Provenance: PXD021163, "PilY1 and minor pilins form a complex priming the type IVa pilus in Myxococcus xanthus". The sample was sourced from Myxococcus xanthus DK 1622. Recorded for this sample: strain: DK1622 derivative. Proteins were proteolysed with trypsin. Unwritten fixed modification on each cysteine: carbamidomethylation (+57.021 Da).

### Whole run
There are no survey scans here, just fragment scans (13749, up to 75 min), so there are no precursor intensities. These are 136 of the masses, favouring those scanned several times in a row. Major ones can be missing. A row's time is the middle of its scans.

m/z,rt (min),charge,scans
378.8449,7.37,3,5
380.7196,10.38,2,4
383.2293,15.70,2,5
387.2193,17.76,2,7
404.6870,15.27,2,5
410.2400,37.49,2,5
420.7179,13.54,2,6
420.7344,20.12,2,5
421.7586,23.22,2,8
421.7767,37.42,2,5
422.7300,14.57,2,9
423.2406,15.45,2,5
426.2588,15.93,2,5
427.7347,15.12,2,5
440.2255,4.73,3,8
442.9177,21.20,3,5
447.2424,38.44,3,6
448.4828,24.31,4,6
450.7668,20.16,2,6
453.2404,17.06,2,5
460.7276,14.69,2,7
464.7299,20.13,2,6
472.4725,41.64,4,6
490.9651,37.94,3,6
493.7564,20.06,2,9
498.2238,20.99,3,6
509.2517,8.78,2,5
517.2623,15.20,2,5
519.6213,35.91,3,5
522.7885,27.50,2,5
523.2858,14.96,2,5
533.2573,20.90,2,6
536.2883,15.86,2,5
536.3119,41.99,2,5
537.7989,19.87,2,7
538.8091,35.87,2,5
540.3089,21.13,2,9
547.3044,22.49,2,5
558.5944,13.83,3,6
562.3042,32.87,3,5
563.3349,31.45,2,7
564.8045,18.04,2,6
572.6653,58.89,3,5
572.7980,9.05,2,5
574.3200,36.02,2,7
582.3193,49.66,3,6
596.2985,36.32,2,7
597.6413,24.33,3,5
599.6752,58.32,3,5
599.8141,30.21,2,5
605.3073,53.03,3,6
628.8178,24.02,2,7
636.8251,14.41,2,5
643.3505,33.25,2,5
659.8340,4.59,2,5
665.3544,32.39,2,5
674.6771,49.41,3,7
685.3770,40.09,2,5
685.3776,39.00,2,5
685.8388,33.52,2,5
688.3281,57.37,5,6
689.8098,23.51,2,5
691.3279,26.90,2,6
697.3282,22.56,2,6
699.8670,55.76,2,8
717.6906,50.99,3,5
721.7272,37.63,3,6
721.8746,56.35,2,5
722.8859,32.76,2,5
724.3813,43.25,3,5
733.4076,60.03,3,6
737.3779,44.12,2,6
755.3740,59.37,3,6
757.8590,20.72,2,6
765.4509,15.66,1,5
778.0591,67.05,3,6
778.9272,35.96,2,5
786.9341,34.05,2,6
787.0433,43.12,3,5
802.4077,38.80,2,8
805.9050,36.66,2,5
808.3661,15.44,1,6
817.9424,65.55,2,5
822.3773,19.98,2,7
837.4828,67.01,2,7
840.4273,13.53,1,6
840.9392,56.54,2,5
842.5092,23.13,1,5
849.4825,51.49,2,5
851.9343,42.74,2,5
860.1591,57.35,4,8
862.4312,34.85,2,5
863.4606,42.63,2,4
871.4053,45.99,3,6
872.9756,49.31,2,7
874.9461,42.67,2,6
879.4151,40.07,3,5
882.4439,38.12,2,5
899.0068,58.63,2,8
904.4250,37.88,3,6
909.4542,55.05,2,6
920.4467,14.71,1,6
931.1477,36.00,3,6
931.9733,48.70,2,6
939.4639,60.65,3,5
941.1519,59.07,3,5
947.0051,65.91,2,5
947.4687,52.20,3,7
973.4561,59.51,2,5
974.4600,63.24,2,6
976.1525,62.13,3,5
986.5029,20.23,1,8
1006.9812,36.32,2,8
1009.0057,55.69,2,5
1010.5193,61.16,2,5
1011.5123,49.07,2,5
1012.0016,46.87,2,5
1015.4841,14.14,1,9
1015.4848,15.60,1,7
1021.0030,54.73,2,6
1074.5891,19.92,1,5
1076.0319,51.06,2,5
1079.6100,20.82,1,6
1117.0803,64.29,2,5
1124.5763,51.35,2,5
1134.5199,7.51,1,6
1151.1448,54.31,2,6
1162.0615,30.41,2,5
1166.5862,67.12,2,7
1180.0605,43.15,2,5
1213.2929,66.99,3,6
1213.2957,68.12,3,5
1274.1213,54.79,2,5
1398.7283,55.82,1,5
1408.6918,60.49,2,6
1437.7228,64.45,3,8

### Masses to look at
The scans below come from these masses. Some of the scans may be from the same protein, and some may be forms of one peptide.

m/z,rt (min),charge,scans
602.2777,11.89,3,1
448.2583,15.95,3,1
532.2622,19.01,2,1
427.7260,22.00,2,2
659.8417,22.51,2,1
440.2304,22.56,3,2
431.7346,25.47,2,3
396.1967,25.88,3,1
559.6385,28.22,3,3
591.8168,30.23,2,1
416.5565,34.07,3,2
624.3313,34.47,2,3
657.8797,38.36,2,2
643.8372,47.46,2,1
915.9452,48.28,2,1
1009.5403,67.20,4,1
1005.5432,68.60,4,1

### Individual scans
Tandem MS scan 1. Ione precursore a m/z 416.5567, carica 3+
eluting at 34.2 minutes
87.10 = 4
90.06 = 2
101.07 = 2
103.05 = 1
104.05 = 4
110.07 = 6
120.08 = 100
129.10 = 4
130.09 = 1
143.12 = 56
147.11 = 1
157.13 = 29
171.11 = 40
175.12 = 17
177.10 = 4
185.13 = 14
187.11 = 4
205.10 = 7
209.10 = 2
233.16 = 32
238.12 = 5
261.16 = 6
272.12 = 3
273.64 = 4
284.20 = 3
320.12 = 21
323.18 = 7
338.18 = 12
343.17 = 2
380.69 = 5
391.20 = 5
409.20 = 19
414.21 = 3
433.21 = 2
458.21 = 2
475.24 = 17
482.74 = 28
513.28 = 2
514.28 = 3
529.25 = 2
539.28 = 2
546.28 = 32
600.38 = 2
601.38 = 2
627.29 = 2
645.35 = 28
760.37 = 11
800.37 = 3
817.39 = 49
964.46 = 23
Best hit: VALFGDVAHYR, 99%
Source protein: Lipoprotein (MXAN_2903, Q1D8A9)
Fragment ions: 175.12 (y1), 338.18 (y2), 475.24 (y3), 238.12 (y3(2+)), 546.28 (y4), 273.64 (y4(2+)), 645.35 (y5), 323.18 (y5(2+)), 760.37 (y6), 380.69 (y6(2+)), 817.39 (y7), 409.20 (y7(2+)), 964.46 (y8), 482.74 (y8(2+)), 539.28 (y9(2+)), 171.11 (b2), 284.20 (b3), 458.21 (y3-NH3), 529.25 (y4-NH3), 800.37 (y7-NH3), 143.12 (a2), 157.13 (internal-AL-CO), 177.10 (internal-FG-CO), 185.13 (internal-AL), 205.10 (internal-FG), 209.10 (internal-AH), 233.16 (internal-LF-CO), 261.16 (internal-LF), 272.12 (internal-GDV), 320.12 (internal-FGD), 433.21 (internal-LFGD), 110.07 (imm. H), 120.08 (imm. F)

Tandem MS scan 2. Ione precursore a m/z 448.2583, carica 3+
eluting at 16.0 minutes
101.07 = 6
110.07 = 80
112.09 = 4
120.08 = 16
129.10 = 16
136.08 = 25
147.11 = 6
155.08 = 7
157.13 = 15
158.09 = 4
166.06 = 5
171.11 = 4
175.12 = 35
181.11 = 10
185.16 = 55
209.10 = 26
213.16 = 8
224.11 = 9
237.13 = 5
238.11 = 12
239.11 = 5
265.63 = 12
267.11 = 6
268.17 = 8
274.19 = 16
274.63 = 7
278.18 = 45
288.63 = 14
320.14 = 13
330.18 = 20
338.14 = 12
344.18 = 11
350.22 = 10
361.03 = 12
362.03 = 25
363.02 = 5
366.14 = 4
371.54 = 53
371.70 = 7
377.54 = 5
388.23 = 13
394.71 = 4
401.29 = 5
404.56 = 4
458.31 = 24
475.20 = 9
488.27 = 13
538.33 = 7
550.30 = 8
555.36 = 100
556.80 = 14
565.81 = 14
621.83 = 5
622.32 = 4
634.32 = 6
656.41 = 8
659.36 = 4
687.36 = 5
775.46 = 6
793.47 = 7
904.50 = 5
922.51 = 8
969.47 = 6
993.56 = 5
Best hit: LVHAEHTPGLLR, 99%
Source protein: Rieske domain-containing protein (MXAN_7207, Q1CWA3)
Fragment ions: 175.12 (y1), 401.29 (y3), 458.31 (y4), 555.36 (y5), 278.18 (y5(2+)), 656.41 (y6), 793.47 (y7), 922.51 (y8), 565.81 (y10(2+)), 377.54 (y10(3+)), 213.16 (b2), 350.22 (b3), 550.30 (b5), 687.36 (b6), 344.18 (b6(2+)), 394.71 (b7(2+)), 158.09 (y1-NH3), 538.33 (y5-NH3), 775.46 (y7-H2O), 388.23 (y7-H2O(2+)), 904.50 (y8-H2O), 488.27 (y9-H2O(2+)), 556.80 (y10-H2O(2+)), 185.16 (a2), 659.36 (a6), 155.08 (internal-PG), 171.11 (internal-GL), 181.11 (internal-HA-CO), 209.10 (internal-HA), 237.13 (internal-VH), 239.11 (internal-HT), 267.11 (internal-EH), 268.17 (internal-PGL), 320.14 (internal-HAE-H2O), 338.14 (internal-HAE), 475.20 (internal-HAEH), 110.07 (imm. H), 112.09 (imm. R-NH3)

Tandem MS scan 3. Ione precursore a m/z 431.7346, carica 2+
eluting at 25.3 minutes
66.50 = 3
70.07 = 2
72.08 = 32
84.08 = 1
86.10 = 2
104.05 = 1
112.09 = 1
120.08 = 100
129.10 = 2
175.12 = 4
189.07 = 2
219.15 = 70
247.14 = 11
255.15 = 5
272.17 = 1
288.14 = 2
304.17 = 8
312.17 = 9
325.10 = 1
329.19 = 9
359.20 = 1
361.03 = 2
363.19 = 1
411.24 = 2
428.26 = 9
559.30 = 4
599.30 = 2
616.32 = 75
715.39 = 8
Best hit: FVGMVGPR, 99%
Source protein: Outer membrane protein beta-barrel domain-containing protein (MXAN_5686, Q1D0J9)
Fragment ions: 175.12 (y1), 272.17 (y2), 329.19 (y3), 428.26 (y4), 559.30 (y5), 616.32 (y6), 715.39 (y7), 247.14 (b2), 304.17 (b3), 255.15 (y2-NH3), 312.17 (y3-NH3), 411.24 (y4-NH3), 599.30 (y6-NH3), 219.15 (a2), 189.07 (internal-GM), 288.14 (internal-VGM), 70.07 (imm. P), 72.08 (imm. V), 104.05 (imm. M), 112.09 (imm. R-NH3), 120.08 (imm. F)

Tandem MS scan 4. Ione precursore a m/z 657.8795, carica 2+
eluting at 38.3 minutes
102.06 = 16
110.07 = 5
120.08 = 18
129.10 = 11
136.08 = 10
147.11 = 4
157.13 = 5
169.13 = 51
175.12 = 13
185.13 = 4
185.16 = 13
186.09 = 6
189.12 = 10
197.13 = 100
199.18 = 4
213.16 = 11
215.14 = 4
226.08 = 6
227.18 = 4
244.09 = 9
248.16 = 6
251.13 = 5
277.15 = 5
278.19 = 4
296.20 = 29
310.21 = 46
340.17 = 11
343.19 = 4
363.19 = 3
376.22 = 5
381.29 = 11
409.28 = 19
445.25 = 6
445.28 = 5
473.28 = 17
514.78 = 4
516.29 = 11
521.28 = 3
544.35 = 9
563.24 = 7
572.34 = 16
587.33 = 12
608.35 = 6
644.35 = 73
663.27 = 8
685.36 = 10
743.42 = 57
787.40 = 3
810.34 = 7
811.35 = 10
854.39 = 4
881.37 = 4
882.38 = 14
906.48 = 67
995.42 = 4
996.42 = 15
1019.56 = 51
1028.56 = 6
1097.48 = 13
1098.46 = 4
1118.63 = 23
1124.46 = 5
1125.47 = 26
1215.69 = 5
Best hit: VPVLYVGAAGGVGR, 99%
Source protein: Lipoprotein (MXAN_2903, Q1D8A9)
Fragment ions: 175.12 (y1), 445.25 (y5), 516.29 (y6), 587.33 (y7), 644.35 (y8), 743.42 (y9), 906.48 (y10), 1019.56 (y11), 1118.63 (y12), 1215.69 (y13), 608.35 (y13(2+)), 197.13 (b2), 296.20 (b3), 409.28 (b4), 572.34 (b5), 278.19 (b3-H2O), 169.13 (a2), 381.29 (a4), 544.35 (a5), 185.16 (internal-VL-CO), 186.09 (internal-AGG), 213.16 (internal-VL), 277.15 (internal-LY), 310.21 (internal-PVL), 376.22 (internal-VLY), 473.28 (internal-PVLY), 136.08 (imm. Y)

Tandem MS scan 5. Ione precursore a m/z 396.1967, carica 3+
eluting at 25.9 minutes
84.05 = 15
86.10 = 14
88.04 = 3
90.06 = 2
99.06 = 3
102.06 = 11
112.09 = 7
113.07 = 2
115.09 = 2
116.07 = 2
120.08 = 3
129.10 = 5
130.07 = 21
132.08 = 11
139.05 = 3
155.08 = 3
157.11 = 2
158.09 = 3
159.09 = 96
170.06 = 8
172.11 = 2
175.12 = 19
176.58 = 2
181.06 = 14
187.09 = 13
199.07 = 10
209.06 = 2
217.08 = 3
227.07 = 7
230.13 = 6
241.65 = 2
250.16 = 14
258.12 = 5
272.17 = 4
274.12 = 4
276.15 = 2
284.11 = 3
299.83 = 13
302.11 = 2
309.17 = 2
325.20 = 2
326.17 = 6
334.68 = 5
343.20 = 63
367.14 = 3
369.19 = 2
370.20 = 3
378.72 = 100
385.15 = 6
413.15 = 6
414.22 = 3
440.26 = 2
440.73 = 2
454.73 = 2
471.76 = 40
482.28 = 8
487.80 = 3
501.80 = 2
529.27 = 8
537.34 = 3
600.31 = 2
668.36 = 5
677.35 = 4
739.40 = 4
Best hit: EDWAWRPAR, 99%
Source protein: Lipoprotein (MXAN_2903, Q1D8A9)
Fragment ions: 175.12 (y1), 172.11 (y3(2+)), 250.16 (y4(2+)), 343.20 (y5(2+)), 378.72 (y6(2+)), 471.76 (y7(2+)), 529.27 (y8(2+)), 157.11 (y1-H2O), 158.09 (y1-NH3), 325.20 (y3-H2O), 482.28 (y4-NH3), 241.65 (y4-NH3(2+)), 668.36 (y5-NH3), 334.68 (y5-NH3(2+)), 739.40 (y6-NH3), 370.20 (y6-NH3(2+)), 227.07 (b2-H2O), 413.15 (b3-H2O), 102.06 (a1), 217.08 (a2), 230.13 (internal-WA-CO), 258.12 (internal-WA), 274.12 (internal-DW-CO), 302.11 (internal-DW), 414.22 (internal-AWR), 84.05 (imm. E-H2O), 88.04 (imm. D), 112.09 (imm. R-NH3), 159.09 (imm. W)

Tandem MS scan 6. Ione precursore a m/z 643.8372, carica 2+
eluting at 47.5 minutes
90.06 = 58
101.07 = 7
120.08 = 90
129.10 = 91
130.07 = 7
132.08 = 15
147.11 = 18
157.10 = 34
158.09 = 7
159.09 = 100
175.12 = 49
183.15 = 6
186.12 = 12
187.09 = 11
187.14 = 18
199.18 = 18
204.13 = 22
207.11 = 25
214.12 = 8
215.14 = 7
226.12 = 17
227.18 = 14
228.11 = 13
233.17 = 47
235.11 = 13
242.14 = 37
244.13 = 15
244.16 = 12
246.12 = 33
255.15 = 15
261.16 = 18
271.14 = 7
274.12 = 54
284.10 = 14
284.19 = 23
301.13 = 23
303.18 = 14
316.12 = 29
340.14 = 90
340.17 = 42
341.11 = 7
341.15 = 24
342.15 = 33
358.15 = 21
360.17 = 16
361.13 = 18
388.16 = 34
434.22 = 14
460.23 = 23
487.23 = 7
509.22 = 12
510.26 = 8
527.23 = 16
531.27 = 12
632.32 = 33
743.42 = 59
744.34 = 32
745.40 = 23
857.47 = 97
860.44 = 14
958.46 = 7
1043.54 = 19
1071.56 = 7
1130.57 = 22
Best hit: GVSWNVPIMGAR, 99%
Source protein: Lipoprotein (MXAN_4344, Q1D4A6)
Fragment ions: 175.12 (y1), 303.18 (y3), 434.22 (y4), 743.42 (y7), 857.47 (y8), 1043.54 (y9), 1130.57 (y10), 157.10 (b2), 244.13 (b3), 158.09 (y1-NH3), 226.12 (b3-H2O), 527.23 (b5-NH3), 129.10 (a2), 388.16 (internal-SWN), 487.23 (internal-VSWN), 159.09 (imm. W)

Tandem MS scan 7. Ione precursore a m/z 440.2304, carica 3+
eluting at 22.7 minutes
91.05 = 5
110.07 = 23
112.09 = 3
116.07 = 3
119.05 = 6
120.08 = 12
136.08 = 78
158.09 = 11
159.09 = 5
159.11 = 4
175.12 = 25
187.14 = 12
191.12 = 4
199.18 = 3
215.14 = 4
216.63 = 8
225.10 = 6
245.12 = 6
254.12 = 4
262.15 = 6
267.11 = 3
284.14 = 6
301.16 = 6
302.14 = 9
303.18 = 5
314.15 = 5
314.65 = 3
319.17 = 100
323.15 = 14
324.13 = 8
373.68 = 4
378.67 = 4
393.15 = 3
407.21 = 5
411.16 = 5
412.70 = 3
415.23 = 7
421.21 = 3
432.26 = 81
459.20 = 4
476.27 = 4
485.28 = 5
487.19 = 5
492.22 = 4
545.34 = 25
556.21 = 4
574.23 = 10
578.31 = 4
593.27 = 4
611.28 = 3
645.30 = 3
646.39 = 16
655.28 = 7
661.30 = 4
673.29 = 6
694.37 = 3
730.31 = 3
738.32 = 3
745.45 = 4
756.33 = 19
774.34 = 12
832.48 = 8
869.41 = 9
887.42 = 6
Best hit: YGEHSVTLLGSR, 99%
Source protein: Lipoprotein (MXAN_2903, Q1D8A9)
Fragment ions: 175.12 (y1), 262.15 (y2), 319.17 (y3), 432.26 (y4), 216.63 (y4(2+)), 545.34 (y5), 646.39 (y6), 745.45 (y7), 832.48 (y8), 485.28 (y9(2+)), 578.31 (y11(2+)), 487.19 (b4), 574.23 (b5), 673.29 (b6), 774.34 (b7), 887.42 (b8), 158.09 (y1-NH3), 245.12 (y2-NH3), 301.16 (y3-H2O), 302.14 (y3-NH3), 415.23 (y4-NH3), 476.27 (y9-H2O(2+)), 556.21 (b5-H2O), 655.28 (b6-H2O), 756.33 (b7-H2O), 378.67 (b7-H2O(2+)), 869.41 (b8-H2O), 459.20 (a4), 645.30 (a6), 187.14 (internal-TL-CO), 215.14 (internal-TL), 225.10 (internal-HS), 267.11 (internal-EH), 324.13 (internal-GEH), 411.16 (internal-GEHS), 110.07 (imm. H), 112.09 (imm. R-NH3), 136.08 (imm. Y)

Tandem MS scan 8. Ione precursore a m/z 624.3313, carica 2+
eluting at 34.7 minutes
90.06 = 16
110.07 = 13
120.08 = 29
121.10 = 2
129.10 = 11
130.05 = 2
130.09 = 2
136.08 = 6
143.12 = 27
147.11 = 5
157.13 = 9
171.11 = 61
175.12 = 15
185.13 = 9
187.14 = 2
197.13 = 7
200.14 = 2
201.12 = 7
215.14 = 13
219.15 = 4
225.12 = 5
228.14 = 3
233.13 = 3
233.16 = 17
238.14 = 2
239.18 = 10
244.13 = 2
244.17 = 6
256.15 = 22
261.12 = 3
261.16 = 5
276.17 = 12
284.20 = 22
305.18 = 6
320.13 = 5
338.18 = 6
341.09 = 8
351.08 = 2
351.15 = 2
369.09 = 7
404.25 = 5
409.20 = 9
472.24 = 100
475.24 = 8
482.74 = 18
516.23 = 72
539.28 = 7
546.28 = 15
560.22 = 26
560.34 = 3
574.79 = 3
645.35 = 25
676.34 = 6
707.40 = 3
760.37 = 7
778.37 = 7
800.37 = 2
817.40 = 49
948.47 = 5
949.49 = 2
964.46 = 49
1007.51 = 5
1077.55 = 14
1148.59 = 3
The same neutral mass as scan 1, at another charge and at about the same time. The peaks in common include scan 1's y4, y5, y6, y7, y7(2+), y8, y8(2+) and y9(2+).
Best hit: VALFGDVAHYR, 99%
Source protein: Lipoprotein (MXAN_2903, Q1D8A9)
Fragment ions: 175.12 (y1), 338.18 (y2), 475.24 (y3), 546.28 (y4), 645.35 (y5), 760.37 (y6), 817.40 (y7), 409.20 (y7(2+)), 964.46 (y8), 482.74 (y8(2+)), 1077.55 (y9), 539.28 (y9(2+)), 1148.59 (y10), 574.79 (y10(2+)), 171.11 (b2), 284.20 (b3), 800.37 (y7-NH3), 143.12 (a2), 157.13 (internal-AL-CO), 185.13 (internal-AL), 233.16 (internal-LF-CO), 261.16 (internal-LF), 320.13 (internal-FGD), 110.07 (imm. H), 120.08 (imm. F), 136.08 (imm. Y)

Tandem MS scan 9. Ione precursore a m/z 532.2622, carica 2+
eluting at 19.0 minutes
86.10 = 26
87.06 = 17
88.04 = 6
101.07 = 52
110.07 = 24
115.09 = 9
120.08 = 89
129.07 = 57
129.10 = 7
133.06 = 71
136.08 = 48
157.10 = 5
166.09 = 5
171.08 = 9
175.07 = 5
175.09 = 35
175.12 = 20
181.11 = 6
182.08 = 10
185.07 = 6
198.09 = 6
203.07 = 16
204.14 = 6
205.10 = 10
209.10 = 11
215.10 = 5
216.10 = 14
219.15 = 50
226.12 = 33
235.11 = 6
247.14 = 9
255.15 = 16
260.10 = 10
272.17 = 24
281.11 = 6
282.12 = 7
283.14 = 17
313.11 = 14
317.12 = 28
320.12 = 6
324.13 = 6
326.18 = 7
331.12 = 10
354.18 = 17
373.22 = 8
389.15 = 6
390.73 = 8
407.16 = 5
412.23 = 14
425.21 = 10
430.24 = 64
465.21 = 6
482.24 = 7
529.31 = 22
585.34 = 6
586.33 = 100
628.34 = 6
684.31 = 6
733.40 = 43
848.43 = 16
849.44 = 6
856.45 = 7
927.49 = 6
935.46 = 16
Best hit: GASDFGVGTPR, 99%
Source protein: Lipoprotein (MXAN_4344, Q1D4A6)
Fragment ions: 175.12 (y1), 272.17 (y2), 373.22 (y3), 430.24 (y4), 529.31 (y5), 586.33 (y6), 733.40 (y7), 848.43 (y8), 935.46 (y9), 129.07 (b2), 216.10 (b3), 331.12 (b4), 255.15 (y2-NH3), 412.23 (y4-H2O), 198.09 (b3-H2O), 313.11 (b4-H2O), 101.07 (a2), 129.10 (internal-GV-CO), 157.10 (internal-GV), 175.07 (internal-SD-CO), 203.07 (internal-SD), 205.10 (internal-FG), 320.12 (internal-DFG), 407.16 (internal-SDFG), 88.04 (imm. D), 120.08 (imm. F)

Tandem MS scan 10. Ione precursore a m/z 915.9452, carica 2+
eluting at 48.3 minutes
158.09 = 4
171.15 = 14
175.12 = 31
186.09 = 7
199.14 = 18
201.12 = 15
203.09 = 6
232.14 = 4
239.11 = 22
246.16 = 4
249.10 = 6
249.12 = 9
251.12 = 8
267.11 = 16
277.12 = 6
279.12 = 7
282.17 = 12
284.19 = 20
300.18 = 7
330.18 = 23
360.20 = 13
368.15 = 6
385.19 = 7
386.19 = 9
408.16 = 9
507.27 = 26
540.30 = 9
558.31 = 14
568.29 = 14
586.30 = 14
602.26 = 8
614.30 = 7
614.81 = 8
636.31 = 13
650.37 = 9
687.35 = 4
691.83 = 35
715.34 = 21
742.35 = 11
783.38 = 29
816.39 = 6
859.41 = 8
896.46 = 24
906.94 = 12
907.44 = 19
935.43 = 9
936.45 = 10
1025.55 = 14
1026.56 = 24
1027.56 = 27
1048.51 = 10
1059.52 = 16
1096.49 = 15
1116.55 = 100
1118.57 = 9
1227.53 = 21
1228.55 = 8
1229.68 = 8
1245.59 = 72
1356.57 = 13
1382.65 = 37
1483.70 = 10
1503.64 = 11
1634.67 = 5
Best hit: LSFTHEGYLFEFGQR, 99%
Source protein: Lipoprotein (MXAN_2903, Q1D8A9)
Fragment ions: 175.12 (y1), 360.20 (y3), 507.27 (y4), 636.31 (y5), 783.38 (y6), 896.46 (y7), 1059.52 (y8), 1116.55 (y9), 1245.59 (y10), 1382.65 (y11), 691.83 (y11(2+)), 1483.70 (y12), 742.35 (y12(2+)), 859.41 (y14(2+)), 201.12 (b2), 586.30 (b5), 715.34 (b6), 935.43 (b8), 1048.51 (b9), 158.09 (y1-NH3), 1228.55 (y10-NH3), 614.30 (y10-H2O(2+)), 330.18 (b3-H2O), 568.29 (b5-H2O), 558.31 (a5), 906.94 (prec-H2O(2+)), 907.44 (prec-NH3(2+)), 186.09 (internal-GQ), 239.11 (internal-TH), 249.10 (internal-HE-H2O), 249.12 (internal-FT), 267.11 (internal-HE), 277.12 (internal-FE), 368.15 (internal-THE)

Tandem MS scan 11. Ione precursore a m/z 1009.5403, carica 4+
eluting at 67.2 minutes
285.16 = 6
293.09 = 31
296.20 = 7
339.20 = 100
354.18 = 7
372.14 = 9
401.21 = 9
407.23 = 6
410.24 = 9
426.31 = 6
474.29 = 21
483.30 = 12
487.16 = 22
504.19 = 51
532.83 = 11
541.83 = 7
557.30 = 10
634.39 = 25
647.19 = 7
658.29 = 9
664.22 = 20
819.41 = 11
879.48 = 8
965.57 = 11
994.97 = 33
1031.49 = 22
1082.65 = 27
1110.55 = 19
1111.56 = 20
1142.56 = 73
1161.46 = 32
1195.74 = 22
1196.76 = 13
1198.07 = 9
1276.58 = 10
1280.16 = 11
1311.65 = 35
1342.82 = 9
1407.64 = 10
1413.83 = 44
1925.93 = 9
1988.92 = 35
Best hit: KLALVAAGATSVLFAPLQPVVPAYHLMGSTPDTM(+15.99)GLPER, 90%
Source protein: Lipoprotein (MXAN_2903, Q1D8A9)
Fragment ions: 401.21 (y3), 819.41 (y7), 1031.49 (y9), 1276.58 (y12), 1407.64 (y13), 1988.92 (y18), 994.97 (y18(2+)), 1142.56 (y21(2+)), 1311.65 (y24(2+)), 426.31 (b4), 1082.65 (b12), 541.83 (b12(2+)), 1195.74 (b13), 1342.82 (b14), 1413.83 (b15), 1110.55 (y21-CH4SO(2+)), 1198.07 (y22-NH3(2+)), 296.20 (b3-NH3), 965.57 (b11-H2O), 483.30 (b11-H2O(2+)), 532.83 (b12-H2O(2+)), 339.20 (internal-PLQ), 410.24 (internal-APLQ), 634.39 (internal-PLQPVV)

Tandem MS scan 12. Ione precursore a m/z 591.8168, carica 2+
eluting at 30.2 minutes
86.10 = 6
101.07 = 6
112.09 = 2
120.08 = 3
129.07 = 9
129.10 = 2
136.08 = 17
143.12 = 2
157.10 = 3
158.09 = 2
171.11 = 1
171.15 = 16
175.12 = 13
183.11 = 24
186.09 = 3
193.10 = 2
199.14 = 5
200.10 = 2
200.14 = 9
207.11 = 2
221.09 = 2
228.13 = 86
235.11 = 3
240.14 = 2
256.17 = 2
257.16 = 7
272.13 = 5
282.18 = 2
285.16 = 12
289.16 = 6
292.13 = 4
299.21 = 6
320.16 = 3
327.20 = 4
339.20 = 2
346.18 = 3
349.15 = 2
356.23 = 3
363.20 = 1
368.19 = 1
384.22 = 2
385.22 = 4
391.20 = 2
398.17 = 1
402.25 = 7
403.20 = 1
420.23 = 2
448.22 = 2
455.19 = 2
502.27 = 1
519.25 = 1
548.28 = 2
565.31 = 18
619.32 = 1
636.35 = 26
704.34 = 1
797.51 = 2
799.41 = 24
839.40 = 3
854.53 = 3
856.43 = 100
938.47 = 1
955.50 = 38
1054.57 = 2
Best hit: GAVVGYAYLNR, 99%
Source protein: Lipoprotein (MXAN_2903, Q1D8A9)
Fragment ions: 175.12 (y1), 289.16 (y2), 402.25 (y3), 565.31 (y4), 636.35 (y5), 799.41 (y6), 856.43 (y7), 955.50 (y8), 1054.57 (y9), 129.07 (b2), 228.13 (b3), 327.20 (b4), 384.22 (b5), 158.09 (y1-NH3), 272.13 (y2-NH3), 385.22 (y3-NH3), 548.28 (y4-NH3), 619.32 (y5-NH3), 839.40 (y7-NH3), 938.47 (y8-NH3), 101.07 (a2), 200.14 (a3), 299.21 (a4), 356.23 (a5), 129.10 (internal-VG-CO), 143.12 (internal-AV-CO), 157.10 (internal-VG), 171.11 (internal-AV), 171.15 (internal-VV-CO), 193.10 (internal-GY-CO), 199.14 (internal-VV), 207.11 (internal-YA-CO), 221.09 (internal-GY), 235.11 (internal-YA), 256.17 (internal-VVG), 292.13 (internal-GYA), 320.16 (internal-VGY), 391.20 (internal-YLN), 398.17 (internal-YAY), 455.19 (internal-GYAY), 86.10 (imm. L/I), 112.09 (imm. R-NH3), 136.08 (imm. Y)

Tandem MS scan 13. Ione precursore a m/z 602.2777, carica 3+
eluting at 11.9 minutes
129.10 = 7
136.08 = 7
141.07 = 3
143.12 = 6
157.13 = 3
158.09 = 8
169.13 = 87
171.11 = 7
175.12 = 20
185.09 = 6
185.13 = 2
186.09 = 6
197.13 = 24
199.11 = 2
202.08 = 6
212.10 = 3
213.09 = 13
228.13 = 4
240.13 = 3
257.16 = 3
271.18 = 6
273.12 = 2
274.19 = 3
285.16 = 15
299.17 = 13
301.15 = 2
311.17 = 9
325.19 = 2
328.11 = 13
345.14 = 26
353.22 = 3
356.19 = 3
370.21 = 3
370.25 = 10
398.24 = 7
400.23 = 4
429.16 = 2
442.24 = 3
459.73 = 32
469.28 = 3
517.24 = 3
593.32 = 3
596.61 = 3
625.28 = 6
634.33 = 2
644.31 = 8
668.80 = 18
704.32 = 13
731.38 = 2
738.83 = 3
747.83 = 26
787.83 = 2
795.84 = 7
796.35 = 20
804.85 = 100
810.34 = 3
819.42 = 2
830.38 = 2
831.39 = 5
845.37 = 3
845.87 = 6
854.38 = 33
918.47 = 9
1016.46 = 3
Best hit: PVNSASSEDAWSENRR, 90%
Source protein: OmpA family protein (MXAN_5152, Q1D218)
Fragment ions: 175.12 (y1), 459.73 (y7(2+)), 517.24 (y8(2+)), 625.28 (y10(2+)), 668.80 (y11(2+)), 704.32 (y12(2+)), 747.83 (y13(2+)), 804.85 (y14(2+)), 854.38 (y15(2+)), 197.13 (b2), 311.17 (b3), 158.09 (y1-NH3), 644.31 (y5-NH3), 830.38 (y6-NH3), 1016.46 (y8-NH3), 738.83 (y13-H2O(2+)), 795.84 (y14-H2O(2+)), 796.35 (y14-NH3(2+)), 845.87 (y15-NH3(2+)), 169.13 (a2), 202.08 (internal-NS), 273.12 (internal-NSA), 301.15 (internal-VNS)

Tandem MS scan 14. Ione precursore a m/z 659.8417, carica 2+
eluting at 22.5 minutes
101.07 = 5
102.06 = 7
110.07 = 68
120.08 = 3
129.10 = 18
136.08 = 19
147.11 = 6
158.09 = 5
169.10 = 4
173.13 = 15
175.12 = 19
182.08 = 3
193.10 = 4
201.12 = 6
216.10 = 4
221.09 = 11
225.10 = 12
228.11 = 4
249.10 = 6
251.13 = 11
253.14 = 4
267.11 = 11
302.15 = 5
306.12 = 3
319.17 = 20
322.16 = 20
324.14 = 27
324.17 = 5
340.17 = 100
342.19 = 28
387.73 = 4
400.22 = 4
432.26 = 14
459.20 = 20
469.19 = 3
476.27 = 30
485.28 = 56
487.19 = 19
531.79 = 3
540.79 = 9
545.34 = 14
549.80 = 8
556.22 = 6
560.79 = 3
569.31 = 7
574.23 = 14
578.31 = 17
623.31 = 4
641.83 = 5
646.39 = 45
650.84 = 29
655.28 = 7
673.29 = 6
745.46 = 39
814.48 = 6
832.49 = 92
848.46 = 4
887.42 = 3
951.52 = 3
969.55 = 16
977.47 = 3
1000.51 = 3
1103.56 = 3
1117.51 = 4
Same neutral mass as scan 7, in a different charge state and at about the same time. Recurring here: scan 7's y3, y4, y5, y6, y7, y8, y9(2+) and y11(2+).
Best hit: YGEHSVTLLGSR, 99%
Source protein: Lipoprotein (MXAN_2903, Q1D8A9)
Fragment ions: 175.12 (y1), 319.17 (y3), 432.26 (y4), 545.34 (y5), 646.39 (y6), 745.46 (y7), 832.49 (y8), 969.55 (y9), 485.28 (y9(2+)), 549.80 (y10(2+)), 578.31 (y11(2+)), 221.09 (b2), 487.19 (b4), 574.23 (b5), 673.29 (b6), 887.42 (b8), 1000.51 (b9), 158.09 (y1-NH3), 302.15 (y3-NH3), 814.48 (y8-H2O), 476.27 (y9-H2O(2+)), 540.79 (y10-H2O(2+)), 569.31 (y11-H2O(2+)), 469.19 (b4-H2O), 556.22 (b5-H2O), 655.28 (b6-H2O), 193.10 (a2), 459.20 (a4), 650.84 (prec-H2O(2+)), 173.13 (internal-VT-CO), 201.12 (internal-VT), 225.10 (internal-HS), 249.10 (internal-EH-H2O), 267.11 (internal-EH), 102.06 (imm. E), 110.07 (imm. H), 136.08 (imm. Y)

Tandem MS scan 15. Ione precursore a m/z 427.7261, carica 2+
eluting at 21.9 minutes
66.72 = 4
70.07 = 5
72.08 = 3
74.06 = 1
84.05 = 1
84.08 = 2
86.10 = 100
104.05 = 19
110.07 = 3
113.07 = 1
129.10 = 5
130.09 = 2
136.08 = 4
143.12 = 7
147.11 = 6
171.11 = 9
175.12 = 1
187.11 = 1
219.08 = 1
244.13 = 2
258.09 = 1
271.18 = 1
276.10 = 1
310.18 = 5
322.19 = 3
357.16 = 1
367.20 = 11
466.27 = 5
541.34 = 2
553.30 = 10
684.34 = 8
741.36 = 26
Best hit: LGMSVGYK, 99%
Source protein: Outer membrane protein beta-barrel domain-containing protein (MXAN_5686, Q1D0J9)
Fragment ions: 147.11 (y1), 310.18 (y2), 367.20 (y3), 466.27 (y4), 553.30 (y5), 684.34 (y6), 741.36 (y7), 171.11 (b2), 129.10 (y1-H2O), 130.09 (y1-NH3), 143.12 (a2), 187.11 (internal-SV), 219.08 (internal-MS), 244.13 (internal-SVG), 258.09 (internal-GMS-H2O), 276.10 (internal-GMS), 72.08 (imm. V), 84.08 (imm. K-NH3), 86.10 (imm. L/I), 104.05 (imm. M), 136.08 (imm. Y)

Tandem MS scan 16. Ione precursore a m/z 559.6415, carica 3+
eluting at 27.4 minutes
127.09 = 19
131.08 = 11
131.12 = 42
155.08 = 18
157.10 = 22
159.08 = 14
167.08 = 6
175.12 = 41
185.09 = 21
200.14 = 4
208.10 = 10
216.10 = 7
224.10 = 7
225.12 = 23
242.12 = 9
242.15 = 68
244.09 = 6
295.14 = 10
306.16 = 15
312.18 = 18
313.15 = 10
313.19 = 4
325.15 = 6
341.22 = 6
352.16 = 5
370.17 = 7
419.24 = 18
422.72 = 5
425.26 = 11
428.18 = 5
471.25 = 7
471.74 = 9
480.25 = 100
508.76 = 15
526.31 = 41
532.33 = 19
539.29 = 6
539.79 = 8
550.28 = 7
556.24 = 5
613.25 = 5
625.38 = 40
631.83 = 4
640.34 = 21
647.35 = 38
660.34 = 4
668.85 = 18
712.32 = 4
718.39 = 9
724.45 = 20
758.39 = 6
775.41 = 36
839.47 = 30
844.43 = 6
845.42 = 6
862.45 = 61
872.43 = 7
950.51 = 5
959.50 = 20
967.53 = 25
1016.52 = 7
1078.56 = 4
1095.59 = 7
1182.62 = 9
Best hit: LQVGPSQQDVVTLHR, 99%
Source protein: Lipoprotein (MXAN_2903, Q1D8A9)
Fragment ions: 175.12 (y1), 312.18 (y2), 425.26 (y3), 526.31 (y4), 625.38 (y5), 724.45 (y6), 839.47 (y7), 967.53 (y8), 1095.59 (y9), 1182.62 (y10), 640.34 (y11(2+)), 668.85 (y12(2+)), 718.39 (y13(2+)), 242.15 (b2), 341.22 (b3), 950.51 (y8-NH3), 1078.56 (y9-NH3), 539.29 (y9-H2O(2+)), 539.79 (y9-NH3(2+)), 631.83 (y11-NH3(2+)), 660.34 (y12-NH3(2+)), 225.12 (b2-NH3), 127.09 (internal-GP-CO), 155.08 (internal-GP), 157.10 (internal-VG), 167.08 (internal-PS-H2O), 185.09 (internal-PS), 216.10 (internal-SQ), 224.10 (internal-GPS-H2O), 242.12 (internal-GPS), 244.09 (internal-QD), 295.14 (internal-PSQ-H2O), 313.15 (internal-PSQ), 370.17 (internal-GPSQ), 556.24 (internal-PSQQD)

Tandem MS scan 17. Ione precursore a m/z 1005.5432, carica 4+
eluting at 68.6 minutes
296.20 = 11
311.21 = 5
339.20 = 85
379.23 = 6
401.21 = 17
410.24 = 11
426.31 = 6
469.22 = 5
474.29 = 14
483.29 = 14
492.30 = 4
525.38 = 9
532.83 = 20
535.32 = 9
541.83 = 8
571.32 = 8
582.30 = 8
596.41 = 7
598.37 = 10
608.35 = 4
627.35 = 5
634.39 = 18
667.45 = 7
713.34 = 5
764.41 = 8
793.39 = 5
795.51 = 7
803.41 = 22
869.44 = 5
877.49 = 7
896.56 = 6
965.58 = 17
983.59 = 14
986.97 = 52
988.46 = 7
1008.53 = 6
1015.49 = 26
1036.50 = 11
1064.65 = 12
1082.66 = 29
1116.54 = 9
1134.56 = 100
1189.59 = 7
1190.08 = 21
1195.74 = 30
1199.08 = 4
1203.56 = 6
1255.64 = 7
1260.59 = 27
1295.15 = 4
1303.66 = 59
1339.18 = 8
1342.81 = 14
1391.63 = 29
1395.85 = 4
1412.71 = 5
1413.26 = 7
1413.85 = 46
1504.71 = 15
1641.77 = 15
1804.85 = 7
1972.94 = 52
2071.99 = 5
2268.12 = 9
Relative to scan 11, the neutral mass is about 15.99 Da lighter. The peaks in common include scan 11's b4, b12, b12(2+), b13, b14, b15 and y3. Shifted by that mass: scan 11's y7 to 803.41, y9 to 1015.49, y12 to 1260.59, y13 to 1391.63, y18 to 1972.94.
Best hit: KLALVAAGATSVLFAPLQPVVPAYHLMGSTPDTMGLPER, 99%
Source protein: Lipoprotein (MXAN_2903, Q1D8A9)
Fragment ions: 401.21 (y3), 571.32 (y5), 803.41 (y7), 1015.49 (y9), 1116.54 (y10), 1203.56 (y11), 1260.59 (y12), 1391.63 (y13), 1504.71 (y14), 1641.77 (y15), 1804.85 (y16), 1972.94 (y18), 986.97 (y18(2+)), 2071.99 (y19), 1036.50 (y19(2+)), 2268.12 (y21), 1134.56 (y21(2+)), 1303.66 (y24(2+)), 869.44 (y24(3+)), 1339.18 (y25(2+)), 1412.71 (y26(2+)), 426.31 (b4), 525.38 (b5), 596.41 (b6), 667.45 (b7), 795.51 (b9), 896.56 (b10), 983.59 (b11), 492.30 (b11(2+)), 1082.66 (b12), 541.83 (b12(2+)), 1195.74 (b13), 598.37 (b13(2+)), 1342.81 (b14), 1413.85 (b15), 1189.59 (y22-H2O(2+)), 1190.08 (y22-NH3(2+)), 1295.15 (y24-NH3(2+)), 296.20 (b3-NH3), 965.58 (b11-H2O), 483.29 (b11-H2O(2+)), 1064.65 (b12-H2O), 532.83 (b12-H2O(2+)), 1395.85 (b15-H2O), 339.20 (internal-PLQ), 410.24 (internal-APLQ), 469.22 (internal-PAYH), 535.32 (internal-PLQPV), 582.30 (internal-PAYHL), 627.35 (internal-PVVPAY), 634.39 (internal-PLQPVV), 713.34 (internal-PAYHLM)

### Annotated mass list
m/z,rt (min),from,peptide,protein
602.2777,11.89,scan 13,PVNSASSEDAWSENRR,OmpA family protein (Q1D218)
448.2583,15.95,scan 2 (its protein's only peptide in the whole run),LVHAEHTPGLLR,Rieske domain-containing protein (Q1CWA3) (rests on one peptide)
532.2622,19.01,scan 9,GASDFGVGTPR,Lipoprotein (Q1D4A6)
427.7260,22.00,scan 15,LGMSVGYK,Outer membrane protein beta-barrel domain-containing protein (Q1D0J9)
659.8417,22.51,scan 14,YGEHSVTLLGSR,Lipoprotein (Q1D8A9)
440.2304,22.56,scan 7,YGEHSVTLLGSR,Lipoprotein (Q1D8A9)
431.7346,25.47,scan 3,FVGMVGPR,Outer membrane protein beta-barrel domain-containing protein (Q1D0J9)
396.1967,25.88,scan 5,EDWAWRPAR,Lipoprotein (Q1D8A9)
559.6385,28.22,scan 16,LQVGPSQQDVVTLHR,Lipoprotein (Q1D8A9)
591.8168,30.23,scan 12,GAVVGYAYLNR,Lipoprotein (Q1D8A9)
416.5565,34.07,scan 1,VALFGDVAHYR,Lipoprotein (Q1D8A9)
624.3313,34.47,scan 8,VALFGDVAHYR,Lipoprotein (Q1D8A9)
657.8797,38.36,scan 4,VPVLYVGAAGGVGR,Lipoprotein (Q1D8A9)
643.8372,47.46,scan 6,GVSWNVPIMGAR,Lipoprotein (Q1D4A6)
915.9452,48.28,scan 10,LSFTHEGYLFEFGQR,Lipoprotein (Q1D8A9)
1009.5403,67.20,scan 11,KLALVAAGATSVLFAPLQPVVPAYHLMGSTPDTM(+15.99)GLPER,Lipoprotein (Q1D8A9)
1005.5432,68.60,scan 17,KLALVAAGATSVLFAPLQPVVPAYHLMGSTPDTMGLPER,Lipoprotein (Q1D8A9)

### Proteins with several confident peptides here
- Scans 1, 4, 5, 7, 8, 10, 11, 12, 14, 16 and 17: 8 peptides of Lipoprotein (MXAN_2903, Q1D8A9). These scans cover residues 137-147, 150-164, 168-176, 282-292, 389-442 and 475-500 of its 545 residues.
- Scans 3 and 15: 2 peptides of Outer membrane protein beta-barrel domain-containing protein (MXAN_5686, Q1D0J9). These scans cover residues 105-112 and 180-187 of its 188 residues.
- Scans 6 and 9: 2 peptides of Lipoprotein (MXAN_4344, Q1D4A6). These scans cover residues 149-159 and 237-248 of its 251 residues.